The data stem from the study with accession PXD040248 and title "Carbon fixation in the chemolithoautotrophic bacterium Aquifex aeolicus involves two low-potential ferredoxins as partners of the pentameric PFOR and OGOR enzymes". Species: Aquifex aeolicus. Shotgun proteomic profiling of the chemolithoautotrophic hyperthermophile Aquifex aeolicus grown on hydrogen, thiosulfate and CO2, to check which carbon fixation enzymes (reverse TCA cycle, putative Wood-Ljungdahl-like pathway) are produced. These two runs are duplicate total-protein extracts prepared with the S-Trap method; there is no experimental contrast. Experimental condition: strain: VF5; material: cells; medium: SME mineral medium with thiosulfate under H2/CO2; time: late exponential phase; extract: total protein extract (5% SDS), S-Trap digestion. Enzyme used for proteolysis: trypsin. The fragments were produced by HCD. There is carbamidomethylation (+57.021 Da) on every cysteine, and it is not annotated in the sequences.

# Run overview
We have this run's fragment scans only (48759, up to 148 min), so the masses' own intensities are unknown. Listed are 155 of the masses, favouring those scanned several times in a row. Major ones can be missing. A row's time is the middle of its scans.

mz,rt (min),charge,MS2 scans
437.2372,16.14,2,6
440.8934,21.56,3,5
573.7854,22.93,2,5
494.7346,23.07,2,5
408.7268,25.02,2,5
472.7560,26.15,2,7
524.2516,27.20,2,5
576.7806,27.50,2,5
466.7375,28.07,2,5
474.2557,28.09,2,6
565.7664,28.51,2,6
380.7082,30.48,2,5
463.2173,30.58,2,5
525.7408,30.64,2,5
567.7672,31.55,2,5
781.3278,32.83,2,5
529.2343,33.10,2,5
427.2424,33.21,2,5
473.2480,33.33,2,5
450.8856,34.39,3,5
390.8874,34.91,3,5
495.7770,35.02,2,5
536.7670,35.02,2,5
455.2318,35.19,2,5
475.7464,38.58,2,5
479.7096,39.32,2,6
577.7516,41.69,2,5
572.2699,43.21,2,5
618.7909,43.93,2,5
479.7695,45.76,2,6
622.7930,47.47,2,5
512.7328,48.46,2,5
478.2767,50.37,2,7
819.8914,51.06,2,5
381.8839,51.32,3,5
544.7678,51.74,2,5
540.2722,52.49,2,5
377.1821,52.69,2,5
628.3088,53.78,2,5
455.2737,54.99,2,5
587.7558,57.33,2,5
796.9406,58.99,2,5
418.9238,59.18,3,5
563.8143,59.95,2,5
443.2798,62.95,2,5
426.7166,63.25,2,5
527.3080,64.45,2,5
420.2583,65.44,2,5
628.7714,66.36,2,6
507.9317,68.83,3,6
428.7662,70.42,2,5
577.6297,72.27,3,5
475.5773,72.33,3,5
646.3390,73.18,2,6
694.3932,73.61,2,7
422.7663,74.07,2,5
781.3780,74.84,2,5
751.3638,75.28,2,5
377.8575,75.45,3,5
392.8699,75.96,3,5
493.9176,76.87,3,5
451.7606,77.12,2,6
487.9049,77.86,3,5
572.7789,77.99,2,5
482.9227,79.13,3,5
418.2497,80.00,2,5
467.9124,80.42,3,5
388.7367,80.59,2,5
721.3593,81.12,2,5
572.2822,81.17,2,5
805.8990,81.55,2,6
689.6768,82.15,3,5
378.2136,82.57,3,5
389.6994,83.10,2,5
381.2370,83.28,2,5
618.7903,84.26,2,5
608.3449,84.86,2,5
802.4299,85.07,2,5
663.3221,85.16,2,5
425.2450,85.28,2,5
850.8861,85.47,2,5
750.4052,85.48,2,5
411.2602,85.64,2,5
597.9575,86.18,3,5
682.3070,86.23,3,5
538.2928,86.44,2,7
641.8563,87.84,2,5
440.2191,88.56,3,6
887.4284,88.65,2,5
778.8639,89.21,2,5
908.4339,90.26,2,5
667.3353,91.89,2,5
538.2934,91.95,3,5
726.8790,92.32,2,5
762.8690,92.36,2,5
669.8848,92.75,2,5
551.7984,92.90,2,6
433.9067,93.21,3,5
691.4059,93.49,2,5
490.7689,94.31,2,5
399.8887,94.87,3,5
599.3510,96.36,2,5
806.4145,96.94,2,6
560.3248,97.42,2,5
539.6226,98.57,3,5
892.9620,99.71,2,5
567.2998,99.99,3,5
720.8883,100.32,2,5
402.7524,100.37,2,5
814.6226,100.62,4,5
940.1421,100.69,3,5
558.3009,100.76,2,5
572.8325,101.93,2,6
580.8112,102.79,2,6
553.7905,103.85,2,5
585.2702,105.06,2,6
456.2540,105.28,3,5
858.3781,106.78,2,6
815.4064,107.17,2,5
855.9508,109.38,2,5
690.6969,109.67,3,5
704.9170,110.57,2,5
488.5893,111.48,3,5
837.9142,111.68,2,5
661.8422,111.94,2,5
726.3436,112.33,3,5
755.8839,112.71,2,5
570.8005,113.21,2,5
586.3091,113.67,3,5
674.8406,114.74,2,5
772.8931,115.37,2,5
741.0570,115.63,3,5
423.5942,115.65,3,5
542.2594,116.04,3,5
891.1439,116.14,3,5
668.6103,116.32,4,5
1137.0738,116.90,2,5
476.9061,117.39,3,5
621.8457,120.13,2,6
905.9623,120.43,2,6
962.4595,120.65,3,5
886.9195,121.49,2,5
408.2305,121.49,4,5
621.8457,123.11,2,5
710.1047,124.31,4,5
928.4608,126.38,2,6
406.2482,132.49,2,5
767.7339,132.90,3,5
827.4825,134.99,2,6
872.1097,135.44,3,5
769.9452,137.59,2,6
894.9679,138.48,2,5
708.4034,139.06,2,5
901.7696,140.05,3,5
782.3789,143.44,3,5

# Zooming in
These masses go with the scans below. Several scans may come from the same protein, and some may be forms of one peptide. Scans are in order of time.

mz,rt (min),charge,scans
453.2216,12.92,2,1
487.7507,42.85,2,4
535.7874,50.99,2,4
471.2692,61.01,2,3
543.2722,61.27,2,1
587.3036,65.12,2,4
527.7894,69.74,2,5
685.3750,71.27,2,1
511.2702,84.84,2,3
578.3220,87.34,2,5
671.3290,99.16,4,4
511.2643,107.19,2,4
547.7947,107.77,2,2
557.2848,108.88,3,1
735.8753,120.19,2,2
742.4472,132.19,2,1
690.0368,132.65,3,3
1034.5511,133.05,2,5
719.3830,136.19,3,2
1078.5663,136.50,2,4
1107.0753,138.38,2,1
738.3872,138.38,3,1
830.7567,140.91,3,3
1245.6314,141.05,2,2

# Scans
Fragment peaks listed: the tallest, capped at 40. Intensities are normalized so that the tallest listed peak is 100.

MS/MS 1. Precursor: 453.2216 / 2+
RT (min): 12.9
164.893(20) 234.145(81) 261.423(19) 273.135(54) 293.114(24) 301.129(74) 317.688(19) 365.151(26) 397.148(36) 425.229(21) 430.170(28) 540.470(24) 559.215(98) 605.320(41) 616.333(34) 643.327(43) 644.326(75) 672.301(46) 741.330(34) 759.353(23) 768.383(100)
Best match: HYEELSK (almost certain)
Source protein: ATP-dependent dethiobiotin synthetase BioD (bioD, O66832)
Assigned peaks: y2 234.145; a2 273.135; int. YE 293.114; b2 301.129; b3 430.170; b4 559.215; y5 605.320; b5 672.301; b6-H2O 741.330; y6 768.383

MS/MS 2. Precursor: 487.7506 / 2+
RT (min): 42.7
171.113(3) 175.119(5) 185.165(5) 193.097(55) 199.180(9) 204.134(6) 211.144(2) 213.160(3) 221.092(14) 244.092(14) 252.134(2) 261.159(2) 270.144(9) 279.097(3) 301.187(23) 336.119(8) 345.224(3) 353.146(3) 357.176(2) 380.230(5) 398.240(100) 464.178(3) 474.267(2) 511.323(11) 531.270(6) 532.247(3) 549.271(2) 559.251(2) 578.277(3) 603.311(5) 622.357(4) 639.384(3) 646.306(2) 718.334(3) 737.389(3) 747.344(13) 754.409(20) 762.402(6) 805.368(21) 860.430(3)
Best match: GYDQLPPGK (almost certain)
Source protein: Inorganic pyrophosphatase (ppa, O67501)
Assigned peaks: a2 193.097; y2 204.134; int. LP 211.144; b2 221.092; int. DQ 244.092; int. PPG 252.134; int. YD 279.097; y3 301.187; b3 336.119; int. DQL 357.176; y4-H2O 380.230; y4 398.240; b4 464.178; y5 511.323; b5-H2O 559.251; y6-NH3 622.357; y6 639.384; y7-NH3 737.389; y7 754.409

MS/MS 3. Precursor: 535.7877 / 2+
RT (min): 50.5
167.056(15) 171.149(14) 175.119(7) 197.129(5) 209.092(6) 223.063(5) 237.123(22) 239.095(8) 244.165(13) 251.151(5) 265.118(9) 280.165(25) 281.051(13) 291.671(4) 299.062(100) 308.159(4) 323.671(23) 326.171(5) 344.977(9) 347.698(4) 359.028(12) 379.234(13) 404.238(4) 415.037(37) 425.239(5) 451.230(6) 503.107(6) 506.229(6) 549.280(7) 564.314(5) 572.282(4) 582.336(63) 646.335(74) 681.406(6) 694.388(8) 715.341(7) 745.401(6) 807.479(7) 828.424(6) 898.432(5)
Best match: EPVVPGAVM[Oxidation]R (highly likely)
Source protein: Inorganic pyrophosphatase (ppa, O67501)
Assigned peaks: y1 175.119; b2-H2O 209.092; y6-CH4SO++ 291.671; b3-H2O 308.159; y6++ 323.671; b3 326.171; b4 425.239; y5 549.280; y6-CH4SO 582.336; y6 646.335; y7-CH4SO 681.406; y7 745.401

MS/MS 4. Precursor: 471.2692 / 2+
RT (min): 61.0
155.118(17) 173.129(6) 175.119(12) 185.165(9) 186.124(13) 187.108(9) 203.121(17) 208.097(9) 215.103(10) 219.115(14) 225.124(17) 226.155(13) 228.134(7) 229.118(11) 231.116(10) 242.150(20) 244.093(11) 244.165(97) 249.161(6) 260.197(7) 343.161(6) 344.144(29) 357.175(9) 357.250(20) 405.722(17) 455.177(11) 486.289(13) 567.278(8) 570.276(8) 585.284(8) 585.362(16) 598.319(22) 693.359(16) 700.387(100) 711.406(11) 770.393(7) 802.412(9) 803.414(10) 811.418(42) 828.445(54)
Best match: IQDVELPK (almost certain)
Source protein: ATP-dependent dethiobiotin synthetase BioD (bioD, O66832)
Assigned peaks: int. DV-CO 187.108; int. DV 215.103; b2-NH3 225.124; y2-H2O 226.155; int. VE 229.118; b2 242.150; int. QD 244.093; y2 244.165; int. QDV 343.161; int. DVE 344.144; b3 357.175; y3 357.250; y7-H2O++ 405.722; y4 486.289; b5-H2O 567.278; b5 585.284; y5 585.362; y6 700.387; y7-NH3 811.418; y7 828.445

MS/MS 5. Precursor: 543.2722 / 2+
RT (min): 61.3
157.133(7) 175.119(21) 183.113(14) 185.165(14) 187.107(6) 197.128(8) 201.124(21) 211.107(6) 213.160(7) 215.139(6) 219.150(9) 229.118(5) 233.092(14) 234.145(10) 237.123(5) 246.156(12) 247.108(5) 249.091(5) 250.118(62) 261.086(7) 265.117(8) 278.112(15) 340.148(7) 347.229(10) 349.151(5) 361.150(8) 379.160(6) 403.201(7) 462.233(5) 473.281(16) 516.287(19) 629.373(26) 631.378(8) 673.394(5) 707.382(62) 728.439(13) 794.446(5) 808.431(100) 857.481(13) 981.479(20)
Best match: NYTYANLAR (almost certain)
Source protein: ATP-dependent dethiobiotin synthetase BioD (bioD, O66832)
Assigned peaks: y1 175.119; int. YT-CO 237.123; y2 246.156; int. YT-H2O 247.108; a2 250.118; b2-NH3 261.086; int. YT 265.117; b2 278.112; int. YAN 349.151; b3-H2O 361.150; b3 379.160; int. YANL 462.233; y4 473.281; y6 707.382; y7 808.431

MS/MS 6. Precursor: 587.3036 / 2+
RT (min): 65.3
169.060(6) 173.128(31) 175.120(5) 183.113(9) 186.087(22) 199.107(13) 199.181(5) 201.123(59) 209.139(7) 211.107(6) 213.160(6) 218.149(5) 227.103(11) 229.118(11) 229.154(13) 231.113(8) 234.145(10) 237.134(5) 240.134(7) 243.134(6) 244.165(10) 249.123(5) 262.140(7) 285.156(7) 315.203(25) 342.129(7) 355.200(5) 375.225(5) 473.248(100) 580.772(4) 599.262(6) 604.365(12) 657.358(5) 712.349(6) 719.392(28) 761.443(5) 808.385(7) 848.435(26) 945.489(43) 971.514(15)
Best match: EVPEDGSLLSK (almost certain)
Source protein: ATP-dependent dethiobiotin synthetase BioD (bioD, O66832)
Assigned peaks: int. PE-CO 199.107; a2 201.123; b2-H2O 211.107; int. PE 227.103; b2 229.118; y2 234.145; int. PED 342.129; y9++ 473.248; y6 604.365; y7 719.392; y8 848.435; y9 945.489

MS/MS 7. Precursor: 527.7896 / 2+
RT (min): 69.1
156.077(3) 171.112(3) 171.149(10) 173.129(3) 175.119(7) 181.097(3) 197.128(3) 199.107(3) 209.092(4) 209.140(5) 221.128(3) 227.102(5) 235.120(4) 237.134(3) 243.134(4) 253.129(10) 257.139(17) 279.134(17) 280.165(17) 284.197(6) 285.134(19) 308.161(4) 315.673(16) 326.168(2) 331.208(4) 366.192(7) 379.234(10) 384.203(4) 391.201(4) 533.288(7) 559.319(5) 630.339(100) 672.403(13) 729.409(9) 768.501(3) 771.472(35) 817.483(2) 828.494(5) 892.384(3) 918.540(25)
Against scan 3, the neutral mass is about 16.00 Da lighter. Shared peaks include scan 3's b3 and y1. Shifted by that mass, divided by the ion's charge: that scan's y5 to 533.288, y6 to 630.339, y6++ to 315.673, y7 to 729.409.
Best match: EPVVPGAVMR (almost certain)
Source protein: Inorganic pyrophosphatase (ppa, O67501)
Assigned peaks: y1 175.119; a2 199.107; b2-H2O 209.092; b2 227.102; b3-H2O 308.161; y6++ 315.673; b3 326.168; y5 533.288; y6 630.339; y7 729.409
Probable second peptide in the scan: HFVIVEGVR/2 at m/z 528.30, with b2 285.134; y3 331.208; b3 384.203; y5 559.319; y6 672.403; y7 771.472; y8 918.540

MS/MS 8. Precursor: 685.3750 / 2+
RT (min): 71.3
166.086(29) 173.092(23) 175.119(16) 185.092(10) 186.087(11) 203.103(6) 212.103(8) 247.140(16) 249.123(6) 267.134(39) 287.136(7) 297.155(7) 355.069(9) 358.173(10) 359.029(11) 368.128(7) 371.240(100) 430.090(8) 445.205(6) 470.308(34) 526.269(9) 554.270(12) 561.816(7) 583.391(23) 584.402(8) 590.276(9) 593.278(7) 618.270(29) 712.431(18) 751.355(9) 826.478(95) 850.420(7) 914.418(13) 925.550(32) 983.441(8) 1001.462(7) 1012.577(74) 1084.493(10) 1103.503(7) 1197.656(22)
Best match: ATGQSVNEIVPVR (almost certain)
Source protein: ATP-dependent dethiobiotin synthetase BioD (bioD, O66832)
Assigned peaks: b2 173.092; y1 175.119; int. GQ 186.087; b3-H2O 212.103; int. TGQ 287.136; b4 358.173; y3 371.240; b5 445.205; y4 470.308; b6-H2O 526.269; y10-H2O++ 561.816; y5 583.391; y6 712.431; y7 826.478; y8 925.550; y9 1012.577; y11 1197.656

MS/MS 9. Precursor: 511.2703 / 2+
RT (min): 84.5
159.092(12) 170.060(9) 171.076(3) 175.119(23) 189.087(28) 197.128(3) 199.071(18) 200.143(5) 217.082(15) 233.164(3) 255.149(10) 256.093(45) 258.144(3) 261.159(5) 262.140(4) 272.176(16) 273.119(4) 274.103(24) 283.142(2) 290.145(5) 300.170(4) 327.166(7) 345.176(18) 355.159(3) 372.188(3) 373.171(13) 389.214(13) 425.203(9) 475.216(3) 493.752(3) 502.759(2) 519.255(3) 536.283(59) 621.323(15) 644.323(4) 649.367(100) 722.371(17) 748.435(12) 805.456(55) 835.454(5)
Best match: DTGVIFVDR (almost certain)
Source protein: Inorganic pyrophosphatase (ppa, O67501)
Assigned peaks: y1 175.119; a2 189.087; b2-H2O 199.071; b2 217.082; int. IF-CO 233.164; b3-H2O 256.093; int. TGV 258.144; int. IF 261.159; y2-NH3 273.119; b3 274.103; y2 290.145; a4 345.176; b4-H2O 355.159; y3-NH3 372.188; b4 373.171; y3 389.214; precursor-NH3++ 502.759; y4-NH3 519.255; y4 536.283; y5 649.367; y6 748.435; y7 805.456

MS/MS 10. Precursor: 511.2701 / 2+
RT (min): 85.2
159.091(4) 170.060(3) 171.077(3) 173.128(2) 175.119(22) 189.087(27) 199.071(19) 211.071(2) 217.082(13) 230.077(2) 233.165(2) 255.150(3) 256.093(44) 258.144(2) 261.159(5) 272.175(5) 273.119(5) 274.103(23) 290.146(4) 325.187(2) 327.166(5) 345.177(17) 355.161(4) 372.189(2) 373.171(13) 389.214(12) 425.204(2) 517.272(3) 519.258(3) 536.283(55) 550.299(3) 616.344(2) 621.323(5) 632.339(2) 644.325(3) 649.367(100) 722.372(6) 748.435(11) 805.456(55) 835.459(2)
Same precursor as scan 9. Shared peaks include scan 9's b4, y1, y2, y3, y4, y5, y6 and y7.
Best match: DTGVIFVDR (almost certain)
Source protein: Inorganic pyrophosphatase (ppa, O67501)
Assigned peaks: y1 175.119; a2 189.087; b2-H2O 199.071; b2 217.082; int. IF-CO 233.165; b3-H2O 256.093; int. TGV 258.144; int. IF 261.159; y2-NH3 273.119; b3 274.103; y2 290.146; y5++ 325.187; a4 345.177; b4-H2O 355.161; y3-NH3 372.189; b4 373.171; y3 389.214; y4-NH3 519.258; y4 536.283; y5-NH3 632.339; y5 649.367; y6 748.435; y7 805.456

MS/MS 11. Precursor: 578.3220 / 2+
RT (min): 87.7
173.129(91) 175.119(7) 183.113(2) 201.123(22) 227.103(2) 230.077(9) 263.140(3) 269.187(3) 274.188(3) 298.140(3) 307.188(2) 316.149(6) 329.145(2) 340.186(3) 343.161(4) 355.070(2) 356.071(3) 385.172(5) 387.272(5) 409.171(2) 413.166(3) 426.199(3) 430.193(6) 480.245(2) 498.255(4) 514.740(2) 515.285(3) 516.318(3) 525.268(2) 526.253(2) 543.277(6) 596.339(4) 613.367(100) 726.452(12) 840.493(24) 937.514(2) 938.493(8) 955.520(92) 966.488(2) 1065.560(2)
Best match: TVDNLPEIVR (almost certain)
Source protein: Inorganic pyrophosphatase (ppa, O67501)
Assigned peaks: a2 173.129; y1 175.119; b2-H2O 183.113; b2 201.123; int. PE 227.103; int. DN 230.077; y2 274.188; b3-H2O 298.140; y5++ 307.188; b3 316.149; int. VDN 329.145; int. LPE 340.186; int. DNL 343.161; y3 387.272; b4-NH3 413.166; b4 430.193; a5 515.285; y4 516.318; b5-H2O 525.268; b5-NH3 526.253; b5 543.277; y5-NH3 596.339; y5 613.367; y6 726.452; y7 840.493; y8-H2O 937.514; y8-NH3 938.493; y8 955.520

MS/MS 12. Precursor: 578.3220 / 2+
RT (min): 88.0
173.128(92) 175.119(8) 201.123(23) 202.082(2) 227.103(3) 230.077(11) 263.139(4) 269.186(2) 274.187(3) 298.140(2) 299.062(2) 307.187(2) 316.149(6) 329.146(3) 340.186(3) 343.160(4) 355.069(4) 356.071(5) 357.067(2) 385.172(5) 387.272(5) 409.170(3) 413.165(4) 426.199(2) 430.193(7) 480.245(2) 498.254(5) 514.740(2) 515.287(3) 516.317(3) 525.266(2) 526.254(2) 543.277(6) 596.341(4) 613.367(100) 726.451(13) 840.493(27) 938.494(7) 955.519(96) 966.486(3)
The same precursor as scan 11 and at about the same time. Recurring here: that scan's y2, y3, y4, y5, y5++, y6, y7 and y8.
Best match: TVDNLPEIVR (almost certain)
Source protein: Inorganic pyrophosphatase (ppa, O67501)
Assigned peaks: a2 173.128; y1 175.119; b2 201.123; int. DN-CO 202.082; int. PE 227.103; int. DN 230.077; y2 274.187; b3-H2O 298.140; y5++ 307.187; b3 316.149; int. VDN 329.146; int. LPE 340.186; int. DNL 343.160; y3 387.272; b4-NH3 413.165; b4 430.193; y4 516.317; b5-H2O 525.266; b5-NH3 526.254; b5 543.277; y5-NH3 596.341; y5 613.367; y6 726.451; y7 840.493; y8-NH3 938.494; y8 955.519

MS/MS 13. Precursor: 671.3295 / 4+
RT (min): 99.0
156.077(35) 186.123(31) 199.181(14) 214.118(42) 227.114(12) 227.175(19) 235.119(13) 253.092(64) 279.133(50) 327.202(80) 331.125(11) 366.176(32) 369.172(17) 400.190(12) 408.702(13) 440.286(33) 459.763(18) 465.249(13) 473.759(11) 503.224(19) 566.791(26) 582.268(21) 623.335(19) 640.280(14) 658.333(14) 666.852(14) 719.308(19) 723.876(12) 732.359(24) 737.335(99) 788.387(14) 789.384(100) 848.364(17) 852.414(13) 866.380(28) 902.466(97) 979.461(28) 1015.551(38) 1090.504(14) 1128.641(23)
Best match: unknown

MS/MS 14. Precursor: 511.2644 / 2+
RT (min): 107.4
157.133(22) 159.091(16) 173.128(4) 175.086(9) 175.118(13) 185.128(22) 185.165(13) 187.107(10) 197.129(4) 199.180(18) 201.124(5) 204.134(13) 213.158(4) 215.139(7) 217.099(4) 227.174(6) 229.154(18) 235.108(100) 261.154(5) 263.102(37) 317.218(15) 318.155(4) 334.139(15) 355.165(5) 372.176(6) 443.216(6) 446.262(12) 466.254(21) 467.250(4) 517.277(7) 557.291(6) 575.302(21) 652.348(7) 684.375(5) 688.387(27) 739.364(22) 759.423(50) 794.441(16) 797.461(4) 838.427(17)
Best match: DFALEELGK (almost certain)
Source protein: ATP-dependent dethiobiotin synthetase BioD (bioD, O66832)
Assigned peaks: int. AL-CO 157.133; int. AL 185.128; y2-NH3 187.107; y2 204.134; a2 235.108; b2 263.102; y3 317.218; b3 334.139; int. LEE 372.176; int. ALEE 443.216; y4 446.262; y5-H2O 557.291; y5 575.302; y6 688.387; y7 759.423

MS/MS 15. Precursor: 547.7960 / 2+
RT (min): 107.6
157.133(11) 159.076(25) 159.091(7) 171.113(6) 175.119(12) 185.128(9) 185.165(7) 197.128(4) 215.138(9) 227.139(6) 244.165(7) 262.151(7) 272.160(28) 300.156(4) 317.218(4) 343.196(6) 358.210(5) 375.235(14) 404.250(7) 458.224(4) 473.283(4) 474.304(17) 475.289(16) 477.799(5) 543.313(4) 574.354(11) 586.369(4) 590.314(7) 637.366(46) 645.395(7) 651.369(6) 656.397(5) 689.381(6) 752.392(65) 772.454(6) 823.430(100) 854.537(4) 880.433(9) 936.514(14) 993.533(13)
Best match: TGLADYVLSR (almost certain)
Source protein: ATP-dependent dethiobiotin synthetase BioD (bioD, O66832)
Assigned peaks: int. LA-CO 157.133; b2 159.076; int. GL 171.113; y1 175.119; int. LA 185.128; a3 244.165; y2 262.151; b3 272.160; int. LAD 300.156; b4 343.196; y3-NH3 358.210; y3 375.235; b5 458.224; y4 474.304; y5 637.366; y6 752.392; y7 823.430; y8 936.514; y9 993.533

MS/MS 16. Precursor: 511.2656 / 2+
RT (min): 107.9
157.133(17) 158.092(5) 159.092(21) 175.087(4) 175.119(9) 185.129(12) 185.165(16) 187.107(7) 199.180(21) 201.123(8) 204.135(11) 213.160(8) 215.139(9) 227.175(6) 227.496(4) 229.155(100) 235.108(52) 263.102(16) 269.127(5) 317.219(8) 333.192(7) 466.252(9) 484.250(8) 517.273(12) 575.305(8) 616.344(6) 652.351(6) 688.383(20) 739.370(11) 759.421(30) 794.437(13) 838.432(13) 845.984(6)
Same precursor as scan 14 and at about the same time. Shared peaks include that scan's b2, y2, y3, y5, y6 and y7.
Best match: DFALEELGK (almost certain)
Source protein: ATP-dependent dethiobiotin synthetase BioD (bioD, O66832)
Assigned peaks: y2-NH3 187.107; y2 204.135; a2 235.108; b2 263.102; y3 317.219; y5 575.305; y6 688.383; y7 759.421

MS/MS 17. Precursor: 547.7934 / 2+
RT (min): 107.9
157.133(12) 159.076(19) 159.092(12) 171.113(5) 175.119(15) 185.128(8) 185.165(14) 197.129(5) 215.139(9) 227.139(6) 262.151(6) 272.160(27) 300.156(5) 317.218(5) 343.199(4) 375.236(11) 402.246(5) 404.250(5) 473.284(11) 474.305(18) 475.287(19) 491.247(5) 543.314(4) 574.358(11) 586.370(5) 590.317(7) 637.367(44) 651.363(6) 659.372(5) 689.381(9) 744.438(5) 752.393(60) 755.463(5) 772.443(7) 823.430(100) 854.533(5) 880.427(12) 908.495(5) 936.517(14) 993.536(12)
Same precursor as scan 15 and at about the same time. Recurring here: that scan's y2, y3, y4, y5, y6, y7, y8 and y9.
Best match: TGLADYVLSR (almost certain)
Source protein: ATP-dependent dethiobiotin synthetase BioD (bioD, O66832)
Assigned peaks: int. LA-CO 157.133; b2 159.076; int. GL 171.113; y1 175.119; int. LA 185.128; y2 262.151; b3 272.160; int. LAD 300.156; b4 343.199; y3 375.236; y4 474.305; int. DYVL 491.247; y5 637.367; y6 752.393; y7 823.430; y8 936.517; y9 993.536

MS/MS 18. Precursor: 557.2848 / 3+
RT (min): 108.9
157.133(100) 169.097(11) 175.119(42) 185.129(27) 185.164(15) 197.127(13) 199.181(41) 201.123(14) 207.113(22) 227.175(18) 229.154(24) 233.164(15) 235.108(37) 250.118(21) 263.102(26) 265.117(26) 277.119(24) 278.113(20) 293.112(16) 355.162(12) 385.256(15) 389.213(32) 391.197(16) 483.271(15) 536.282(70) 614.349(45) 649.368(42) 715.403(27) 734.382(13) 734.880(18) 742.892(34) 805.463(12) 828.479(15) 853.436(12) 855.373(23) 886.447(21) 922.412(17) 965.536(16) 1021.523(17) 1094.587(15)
Compared with scan 9, the neutral mass is about 648.31 Da heavier. The peaks in common include that scan's y1, y3, y4, y5 and y7. Moved by the same mass: scan 9's b3 to 922.412 (b8 here).
Best match: YELDKDTGVIFVDR (almost certain)
Source protein: Inorganic pyrophosphatase (ppa, O67501)
Assigned peaks: y1 175.119; a2 265.117; b2 293.112; y3 389.213; y4 536.282; y5 649.368; y7 805.463; b8 922.412; y9 1021.523

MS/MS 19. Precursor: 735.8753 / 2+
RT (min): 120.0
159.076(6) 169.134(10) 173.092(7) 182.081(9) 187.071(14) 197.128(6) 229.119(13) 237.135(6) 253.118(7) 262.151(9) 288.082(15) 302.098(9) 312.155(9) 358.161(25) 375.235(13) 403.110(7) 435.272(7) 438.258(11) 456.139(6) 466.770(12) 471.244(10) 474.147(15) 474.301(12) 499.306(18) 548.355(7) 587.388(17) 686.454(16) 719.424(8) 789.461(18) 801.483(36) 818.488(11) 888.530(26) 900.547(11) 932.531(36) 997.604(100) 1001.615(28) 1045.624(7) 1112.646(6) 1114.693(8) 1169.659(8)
Best match: ADDGDPVDVLVISR (almost certain)
Source protein: Inorganic pyrophosphatase (ppa, O67501)
Assigned peaks: a2 159.076; int. PV-CO 169.134; b2 187.071; int. PV 197.128; y2 262.151; int. DDG 288.082; b3 302.098; int. DPV 312.155; y3 375.235; int. DDGD 403.110; b5-H2O 456.139; b5 474.147; y4 474.301; y9++ 499.306; y5 587.388; y6 686.454; y7 801.483; y8 900.547; y9 997.604; y11 1169.659

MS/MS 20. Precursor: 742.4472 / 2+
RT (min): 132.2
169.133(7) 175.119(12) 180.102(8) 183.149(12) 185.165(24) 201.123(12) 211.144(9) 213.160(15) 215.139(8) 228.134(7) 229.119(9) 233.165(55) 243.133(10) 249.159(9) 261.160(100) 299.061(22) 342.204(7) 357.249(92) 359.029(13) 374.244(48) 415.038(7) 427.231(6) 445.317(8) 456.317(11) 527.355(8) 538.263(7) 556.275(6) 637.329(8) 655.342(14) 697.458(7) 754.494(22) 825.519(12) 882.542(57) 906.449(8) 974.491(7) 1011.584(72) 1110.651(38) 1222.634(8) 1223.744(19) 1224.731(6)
Best match: FLLVEGAGGIAVPIK (almost certain)
Source protein: ATP-dependent dethiobiotin synthetase BioD (bioD, O66832)
Assigned peaks: int. PI-CO 183.149; int. LV-CO 185.165; int. VE-CO 201.123; int. PI 211.144; int. LV 213.160; int. GGI 228.134; int. VE 229.119; a2 233.165; b2 261.160; int. LVE 342.204; y3 357.249; b3 374.244; y4 456.317; y5 527.355; y7 697.458; y9 825.519; y10 882.542; y11 1011.584; y12 1110.651; y13 1223.744

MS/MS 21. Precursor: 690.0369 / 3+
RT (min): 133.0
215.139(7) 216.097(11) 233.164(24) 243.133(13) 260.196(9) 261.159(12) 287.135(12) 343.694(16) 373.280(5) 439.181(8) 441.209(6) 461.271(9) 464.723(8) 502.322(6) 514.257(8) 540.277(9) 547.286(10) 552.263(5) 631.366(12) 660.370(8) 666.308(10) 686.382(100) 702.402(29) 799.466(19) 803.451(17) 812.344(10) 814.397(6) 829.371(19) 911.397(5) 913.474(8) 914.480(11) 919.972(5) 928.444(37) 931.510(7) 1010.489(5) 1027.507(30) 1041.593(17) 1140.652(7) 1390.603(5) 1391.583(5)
Best match: NPPEDIYVVIEIPQGSAVK (highly likely)
Source protein: Inorganic pyrophosphatase (ppa, O67501)
Assigned peaks: int. IE-CO 215.139; int. GSA 216.097; int. IE 243.133; y7++ 343.694; int. PPED 439.181; int. PQGSA 441.209; y5 461.271; int. PQGSAV 540.277; int. PPEDI 552.263; b6 666.308; y7 686.382; y8 799.466; b7-NH3 812.344; b7 829.371; b8 928.444; b9-NH3 1010.489; b9 1027.507; y10 1041.593; y11 1140.652

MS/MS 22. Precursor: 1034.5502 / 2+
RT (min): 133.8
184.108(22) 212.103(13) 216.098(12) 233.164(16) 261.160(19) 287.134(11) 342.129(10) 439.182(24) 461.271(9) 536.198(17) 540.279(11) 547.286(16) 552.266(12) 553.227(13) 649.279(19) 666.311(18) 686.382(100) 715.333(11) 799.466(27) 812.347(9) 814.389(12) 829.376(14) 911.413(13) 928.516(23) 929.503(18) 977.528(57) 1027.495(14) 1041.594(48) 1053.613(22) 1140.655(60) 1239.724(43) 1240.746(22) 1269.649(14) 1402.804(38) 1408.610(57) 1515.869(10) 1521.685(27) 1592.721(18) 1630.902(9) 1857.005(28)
The same neutral mass as scan 21, in a different charge state. Shared peaks include scan 21's b6, b7, b9, y5, y7, y8, y10 and y11.
Best match: NPPEDIYVVIEIPQGSAVK (almost certain)
Source protein: Inorganic pyrophosphatase (ppa, O67501)
Assigned peaks: a2 184.108; b2 212.103; int. GSA 216.098; int. PED 342.129; int. PPED 439.182; y5 461.271; b5-NH3 536.198; int. PQGSAV 540.279; int. PPEDI 552.266; b5 553.227; b6-NH3 649.279; b6 666.311; y7 686.382; int. PPEDIY 715.333; y8 799.466; b7-NH3 812.347; b7 829.376; b8-NH3 911.413; y9 928.516; y18++ 977.528; b9 1027.495; y10 1041.594; y11 1140.655; y12 1239.724; b11 1269.649; y13 1402.804; y14 1515.869; y15 1630.902; y17 1857.005

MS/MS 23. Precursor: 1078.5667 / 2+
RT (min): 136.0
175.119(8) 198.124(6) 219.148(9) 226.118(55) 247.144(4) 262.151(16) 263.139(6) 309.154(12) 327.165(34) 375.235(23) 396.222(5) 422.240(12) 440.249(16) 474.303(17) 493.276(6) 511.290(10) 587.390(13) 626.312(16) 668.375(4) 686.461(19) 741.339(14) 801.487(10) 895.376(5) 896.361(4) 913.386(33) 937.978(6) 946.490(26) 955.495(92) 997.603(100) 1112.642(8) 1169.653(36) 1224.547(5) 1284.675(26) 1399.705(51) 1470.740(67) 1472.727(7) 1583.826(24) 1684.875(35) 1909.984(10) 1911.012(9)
Compared with scan 19, this peptide measures about 685.38 Da heavier. The peaks in common include that scan's y2, y3, y4, y5, y6, y7, y9 and y11.
Best match: FVPQTLADDGDPVDVLVISR (almost certain)
Source protein: Inorganic pyrophosphatase (ppa, O67501)
Assigned peaks: y1 175.119; int. PQ-CO 198.124; a2 219.148; int. PQ 226.118; b2 247.144; y2 262.151; int. PQT-H2O 309.154; int. PQT 327.165; y3 375.235; int. PQTL 440.249; y4 474.303; int. PQTLA 511.290; y5 587.390; int. PQTLAD 626.312; b6-H2O 668.375; y6 686.461; y7 801.487; y18-H2O++ 946.490; y18++ 955.495; y9 997.603; y11 1169.653; y12 1284.675; y13 1399.705; y14 1470.740; y15 1583.826; y16 1684.875; y18 1909.984

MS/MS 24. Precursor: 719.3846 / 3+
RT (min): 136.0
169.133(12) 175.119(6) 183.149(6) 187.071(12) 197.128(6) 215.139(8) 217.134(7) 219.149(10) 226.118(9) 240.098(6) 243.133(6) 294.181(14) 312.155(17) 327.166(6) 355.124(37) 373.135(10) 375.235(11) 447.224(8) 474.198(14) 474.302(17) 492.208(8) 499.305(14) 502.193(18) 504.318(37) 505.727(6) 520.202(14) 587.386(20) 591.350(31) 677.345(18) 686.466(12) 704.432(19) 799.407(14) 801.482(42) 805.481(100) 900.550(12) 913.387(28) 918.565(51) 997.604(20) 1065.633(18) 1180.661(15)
The same neutral mass as scan 23, at another charge and at about the same time. Recurring here: scan 23's y1, y3, y4, y5, y7 and y9.
Best match: FVPQTLADDGDPVDVLVISR (highly likely)
Source protein: Inorganic pyrophosphatase (ppa, O67501)
Assigned peaks: y1 175.119; a2 219.149; int. DPV 312.155; int. PQT 327.166; y3 375.235; y4 474.302; y9++ 499.305; y5 587.386; y7 801.482; y8 900.550; y9 997.604

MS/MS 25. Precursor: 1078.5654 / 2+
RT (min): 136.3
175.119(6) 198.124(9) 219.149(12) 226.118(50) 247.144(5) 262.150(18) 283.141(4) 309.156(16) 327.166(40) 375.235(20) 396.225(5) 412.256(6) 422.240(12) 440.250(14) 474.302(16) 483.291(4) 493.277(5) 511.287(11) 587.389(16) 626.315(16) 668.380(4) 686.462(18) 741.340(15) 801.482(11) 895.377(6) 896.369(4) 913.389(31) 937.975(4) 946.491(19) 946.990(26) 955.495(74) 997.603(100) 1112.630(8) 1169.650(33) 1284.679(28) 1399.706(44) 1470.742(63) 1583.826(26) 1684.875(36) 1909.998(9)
Same precursor as scan 23 and at about the same time. Recurring here: that scan's y11, y12, y13, y14, y15, y16, y18 and y18++.
Best match: FVPQTLADDGDPVDVLVISR (almost certain)
Source protein: Inorganic pyrophosphatase (ppa, O67501)
Assigned peaks: y1 175.119; int. PQ-CO 198.124; a2 219.149; int. PQ 226.118; b2 247.144; y2 262.150; int. PQT-H2O 309.156; int. PQT 327.166; y3 375.235; int. PQTL 440.250; y4 474.302; int. PQTLA 511.287; y5 587.389; int. PQTLAD 626.315; b6-H2O 668.380; y7 801.482; y18-H2O++ 946.491; y18-NH3++ 946.990; y18++ 955.495; y9 997.603; y10 1112.630; y11 1169.650; y12 1284.679; y13 1399.706; y14 1470.742; y15 1583.826; y16 1684.875; y18 1909.998

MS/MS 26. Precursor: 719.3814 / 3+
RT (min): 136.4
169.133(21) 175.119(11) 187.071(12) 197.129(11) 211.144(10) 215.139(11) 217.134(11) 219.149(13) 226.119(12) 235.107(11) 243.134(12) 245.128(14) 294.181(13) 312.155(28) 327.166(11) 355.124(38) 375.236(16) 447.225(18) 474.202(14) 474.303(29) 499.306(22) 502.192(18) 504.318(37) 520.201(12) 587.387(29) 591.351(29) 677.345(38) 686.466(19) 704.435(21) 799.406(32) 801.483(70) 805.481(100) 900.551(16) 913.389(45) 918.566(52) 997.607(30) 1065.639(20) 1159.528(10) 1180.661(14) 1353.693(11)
The same neutral mass as scan 23, at another charge and at about the same time. Shared peaks include scan 23's y1, y3, y4, y5, y7 and y9.
Best match: FVPQTLADDGDPVDVLVISR (highly likely)
Source protein: Inorganic pyrophosphatase (ppa, O67501)
Assigned peaks: y1 175.119; a2 219.149; int. DPV 312.155; int. PQT 327.166; y3 375.236; y4 474.303; y9++ 499.306; y5 587.387; y7 801.483; y8 900.551; y9 997.607; b11 1159.528

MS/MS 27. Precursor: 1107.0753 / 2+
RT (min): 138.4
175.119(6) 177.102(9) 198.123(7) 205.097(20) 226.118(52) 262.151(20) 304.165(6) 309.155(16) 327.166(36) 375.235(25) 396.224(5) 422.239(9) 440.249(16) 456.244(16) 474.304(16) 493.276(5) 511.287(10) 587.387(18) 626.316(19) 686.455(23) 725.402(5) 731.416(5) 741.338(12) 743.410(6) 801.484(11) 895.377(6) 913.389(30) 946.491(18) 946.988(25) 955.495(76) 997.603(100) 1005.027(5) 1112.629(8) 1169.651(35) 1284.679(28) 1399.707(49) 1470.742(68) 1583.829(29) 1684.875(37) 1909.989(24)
Against scan 24, the neutral mass is about 57.00 Da heavier. Recurring here: that scan's y1, y3, y4, y5, y7 and y9.
Best match: GFVPQTLADDGDPVDVLVISR (almost certain)
Source protein: Inorganic pyrophosphatase (ppa, O67501)
Assigned peaks: y1 175.119; a2 177.102; int. PQ-CO 198.123; b2 205.097; int. PQ 226.118; y2 262.151; b3 304.165; int. PQT-H2O 309.155; int. PQT 327.166; y3 375.235; int. PQTL 440.249; y4 474.304; int. PQTLA 511.287; y5 587.387; int. PQTLAD 626.316; y6 686.455; b7-H2O 725.402; b7 743.410; y7 801.484; y18-H2O++ 946.491; y18-NH3++ 946.988; y18++ 955.495; y9 997.603; y19++ 1005.027; y10 1112.629; y11 1169.651; y12 1284.679; y13 1399.707; y14 1470.742; y15 1583.829; y16 1684.875; y18 1909.989

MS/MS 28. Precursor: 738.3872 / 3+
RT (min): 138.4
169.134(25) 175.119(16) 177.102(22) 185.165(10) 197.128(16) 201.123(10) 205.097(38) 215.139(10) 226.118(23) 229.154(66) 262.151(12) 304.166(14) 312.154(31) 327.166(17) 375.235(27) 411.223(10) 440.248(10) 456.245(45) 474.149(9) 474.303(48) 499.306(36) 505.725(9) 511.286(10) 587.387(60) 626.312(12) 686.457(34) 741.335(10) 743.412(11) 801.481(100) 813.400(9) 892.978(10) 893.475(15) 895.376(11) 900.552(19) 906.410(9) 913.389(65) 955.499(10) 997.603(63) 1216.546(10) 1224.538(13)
The same neutral mass as scan 27, in a different charge state and at about the same time. The peaks in common include that scan's y2, y3, y4, y5, y6, y7, y9 and y18++.
Best match: GFVPQTLADDGDPVDVLVISR (almost certain)
Source protein: Inorganic pyrophosphatase (ppa, O67501)
Assigned peaks: int. VP-CO 169.134; y1 175.119; a2 177.102; int. VP 197.128; int. IS 201.123; b2 205.097; int. TL 215.139; int. PQ 226.118; y2 262.151; b3 304.166; int. DPV 312.154; int. PQT 327.166; y3 375.235; int. PVDV 411.223; int. PQTL 440.248; y4 474.303; y9++ 499.306; int. PQTLA 511.286; y5 587.387; int. PQTLAD 626.312; y6 686.457; b7 743.412; y7 801.481; y8 900.552; y18++ 955.499; y9 997.603; b12 1216.546

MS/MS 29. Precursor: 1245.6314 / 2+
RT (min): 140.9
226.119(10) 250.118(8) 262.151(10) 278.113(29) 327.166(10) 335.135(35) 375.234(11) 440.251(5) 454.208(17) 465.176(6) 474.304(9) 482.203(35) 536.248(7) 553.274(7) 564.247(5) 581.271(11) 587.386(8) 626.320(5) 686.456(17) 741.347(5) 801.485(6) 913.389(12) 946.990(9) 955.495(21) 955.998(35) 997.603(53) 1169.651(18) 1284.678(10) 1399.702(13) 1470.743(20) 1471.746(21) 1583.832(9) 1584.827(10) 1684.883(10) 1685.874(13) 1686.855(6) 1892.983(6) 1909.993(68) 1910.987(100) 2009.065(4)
Against scan 28, the neutral mass is about 277.11 Da heavier. Recurring here: that scan's y2, y3, y4, y5, y6, y7, y9 and y18++. Shifted by that mass: that scan's b2 to 482.203 (b4 here), b3 to 581.271 (b5 here).
Best match: NYGFVPQTLADDGDPVDVLVISR (almost certain)
Source protein: Inorganic pyrophosphatase (ppa, O67501)
Assigned peaks: int. PQ 226.119; a2 250.118; y2 262.151; b2 278.113; int. PQT 327.166; b3 335.135; y3 375.234; int. PQTL 440.251; a4 454.208; b4-NH3 465.176; y4 474.304; b4 482.203; a5 553.274; b5-NH3 564.247; b5 581.271; y5 587.386; y6 686.456; y7 801.485; y18-NH3++ 946.990; y18++ 955.495; y18++ M+1 955.998; y9 997.603; y11 1169.651; y12 1284.678; y13 1399.702; y14 1470.743; y14 M+1 1471.746; y15 1583.832; y15 M+1 1584.827; y16 1684.883; y16 M+1 1685.874; y18 1909.993; y18 M+1 1910.987; y19 2009.065

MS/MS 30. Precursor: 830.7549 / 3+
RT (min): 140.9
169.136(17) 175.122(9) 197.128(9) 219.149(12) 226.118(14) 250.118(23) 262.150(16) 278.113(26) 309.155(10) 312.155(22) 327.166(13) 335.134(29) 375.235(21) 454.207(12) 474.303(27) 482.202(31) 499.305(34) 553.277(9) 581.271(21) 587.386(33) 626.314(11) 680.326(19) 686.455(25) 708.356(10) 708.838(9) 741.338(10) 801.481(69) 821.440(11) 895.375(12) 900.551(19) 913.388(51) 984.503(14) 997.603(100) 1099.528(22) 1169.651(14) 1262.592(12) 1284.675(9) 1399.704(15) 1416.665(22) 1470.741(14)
The same neutral mass as scan 29, in a different charge state and at about the same time. Recurring here: that scan's y5, y6, y7, y9, y11, y12, y13 and y14.
Best match: NYGFVPQTLADDGDPVDVLVISR (almost certain)
Source protein: Inorganic pyrophosphatase (ppa, O67501)
Assigned peaks: y1 175.122; int. VP 197.128; int. PQ 226.118; a2 250.118; y2 262.150; b2 278.113; int. PQT-H2O 309.155; int. DPV 312.155; int. PQT 327.166; b3 335.134; y3 375.235; a4 454.207; y4 474.303; b4 482.202; y9++ 499.305; a5 553.277; b5 581.271; y5 587.386; int. PQTLAD 626.314; y6 686.455; y7 801.481; y8 900.551; y9 997.603; y11 1169.651; y12 1284.675; y13 1399.704; y14 1470.741

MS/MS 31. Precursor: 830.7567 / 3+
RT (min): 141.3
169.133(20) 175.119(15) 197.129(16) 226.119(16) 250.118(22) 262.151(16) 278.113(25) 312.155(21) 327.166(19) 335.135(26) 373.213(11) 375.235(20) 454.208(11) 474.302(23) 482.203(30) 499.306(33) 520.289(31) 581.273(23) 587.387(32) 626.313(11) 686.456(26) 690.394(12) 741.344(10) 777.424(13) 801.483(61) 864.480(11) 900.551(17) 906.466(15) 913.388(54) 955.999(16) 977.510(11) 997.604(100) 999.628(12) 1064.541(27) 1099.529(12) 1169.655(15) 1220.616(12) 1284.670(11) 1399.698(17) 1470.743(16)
The same neutral mass as scan 29, at another charge and at about the same time. Shared peaks include scan 29's y5, y6, y7, y9, y11, y12, y13 and y14.
Best match: NYGFVPQTLADDGDPVDVLVISR (almost certain)
Source protein: Inorganic pyrophosphatase (ppa, O67501)
Assigned peaks: int. VP-CO 169.133; y1 175.119; int. VP 197.129; int. PQ 226.119; a2 250.118; y2 262.151; b2 278.113; int. DPV 312.155; int. PQT 327.166; b3 335.135; y3 375.235; a4 454.208; y4 474.302; b4 482.203; y9++ 499.306; b5 581.273; y5 587.387; int. PQTLAD 626.313; y6 686.456; y7 801.483; y8 900.551; y9 997.604; y11 1169.655; y12 1284.670; y13 1399.698; y14 1470.743

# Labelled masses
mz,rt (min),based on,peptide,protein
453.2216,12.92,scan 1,HYEELSK,bioD
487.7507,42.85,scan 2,GYDQLPPGK,ppa
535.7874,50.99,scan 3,EPVVPGAVM[Oxidation]R,ppa
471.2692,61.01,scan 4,IQDVELPK,bioD
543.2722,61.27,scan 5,NYTYANLAR,bioD
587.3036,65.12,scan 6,EVPEDGSLLSK,bioD
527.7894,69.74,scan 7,EPVVPGAVMR,ppa
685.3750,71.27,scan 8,ATGQSVNEIVPVR,bioD
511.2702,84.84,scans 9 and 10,DTGVIFVDR,ppa
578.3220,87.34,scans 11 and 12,TVDNLPEIVR,ppa
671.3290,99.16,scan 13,unknown,-
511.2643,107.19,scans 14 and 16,DFALEELGK,bioD
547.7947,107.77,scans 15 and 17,TGLADYVLSR,bioD
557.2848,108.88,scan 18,YELDKDTGVIFVDR,ppa
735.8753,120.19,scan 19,ADDGDPVDVLVISR,ppa
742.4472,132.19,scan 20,FLLVEGAGGIAVPIK,bioD
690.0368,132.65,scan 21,NPPEDIYVVIEIPQGSAVK,ppa
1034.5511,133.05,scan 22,NPPEDIYVVIEIPQGSAVK,ppa
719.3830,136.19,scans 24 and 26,FVPQTLADDGDPVDVLVISR,ppa
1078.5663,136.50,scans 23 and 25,FVPQTLADDGDPVDVLVISR,ppa
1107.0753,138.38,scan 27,GFVPQTLADDGDPVDVLVISR,ppa
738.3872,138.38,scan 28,GFVPQTLADDGDPVDVLVISR,ppa
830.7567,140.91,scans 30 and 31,NYGFVPQTLADDGDPVDVLVISR,ppa
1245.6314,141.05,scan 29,NYGFVPQTLADDGDPVDVLVISR,ppa

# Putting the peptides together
- Scans 1, 4, 5, 6, 8, 14, 15, 16, 17 and 20: 8 peptides of ATP-dependent dethiobiotin synthetase BioD (bioD, O66832). These scans cover residues 44-67, 84-99, 103-117, 119-127, 197-204 and 208-217 of its 220 residues.
- Scans 2, 3, 7, 9, 10, 11, 12, 18, 19, 21, 22, 23, 24, 25, 26, 27, 28, 29, 30 and 31: 10 peptides of Inorganic pyrophosphatase (ppa, O67501). These scans cover residues 2-43, 54-86 and 122-131 of its 178 residues.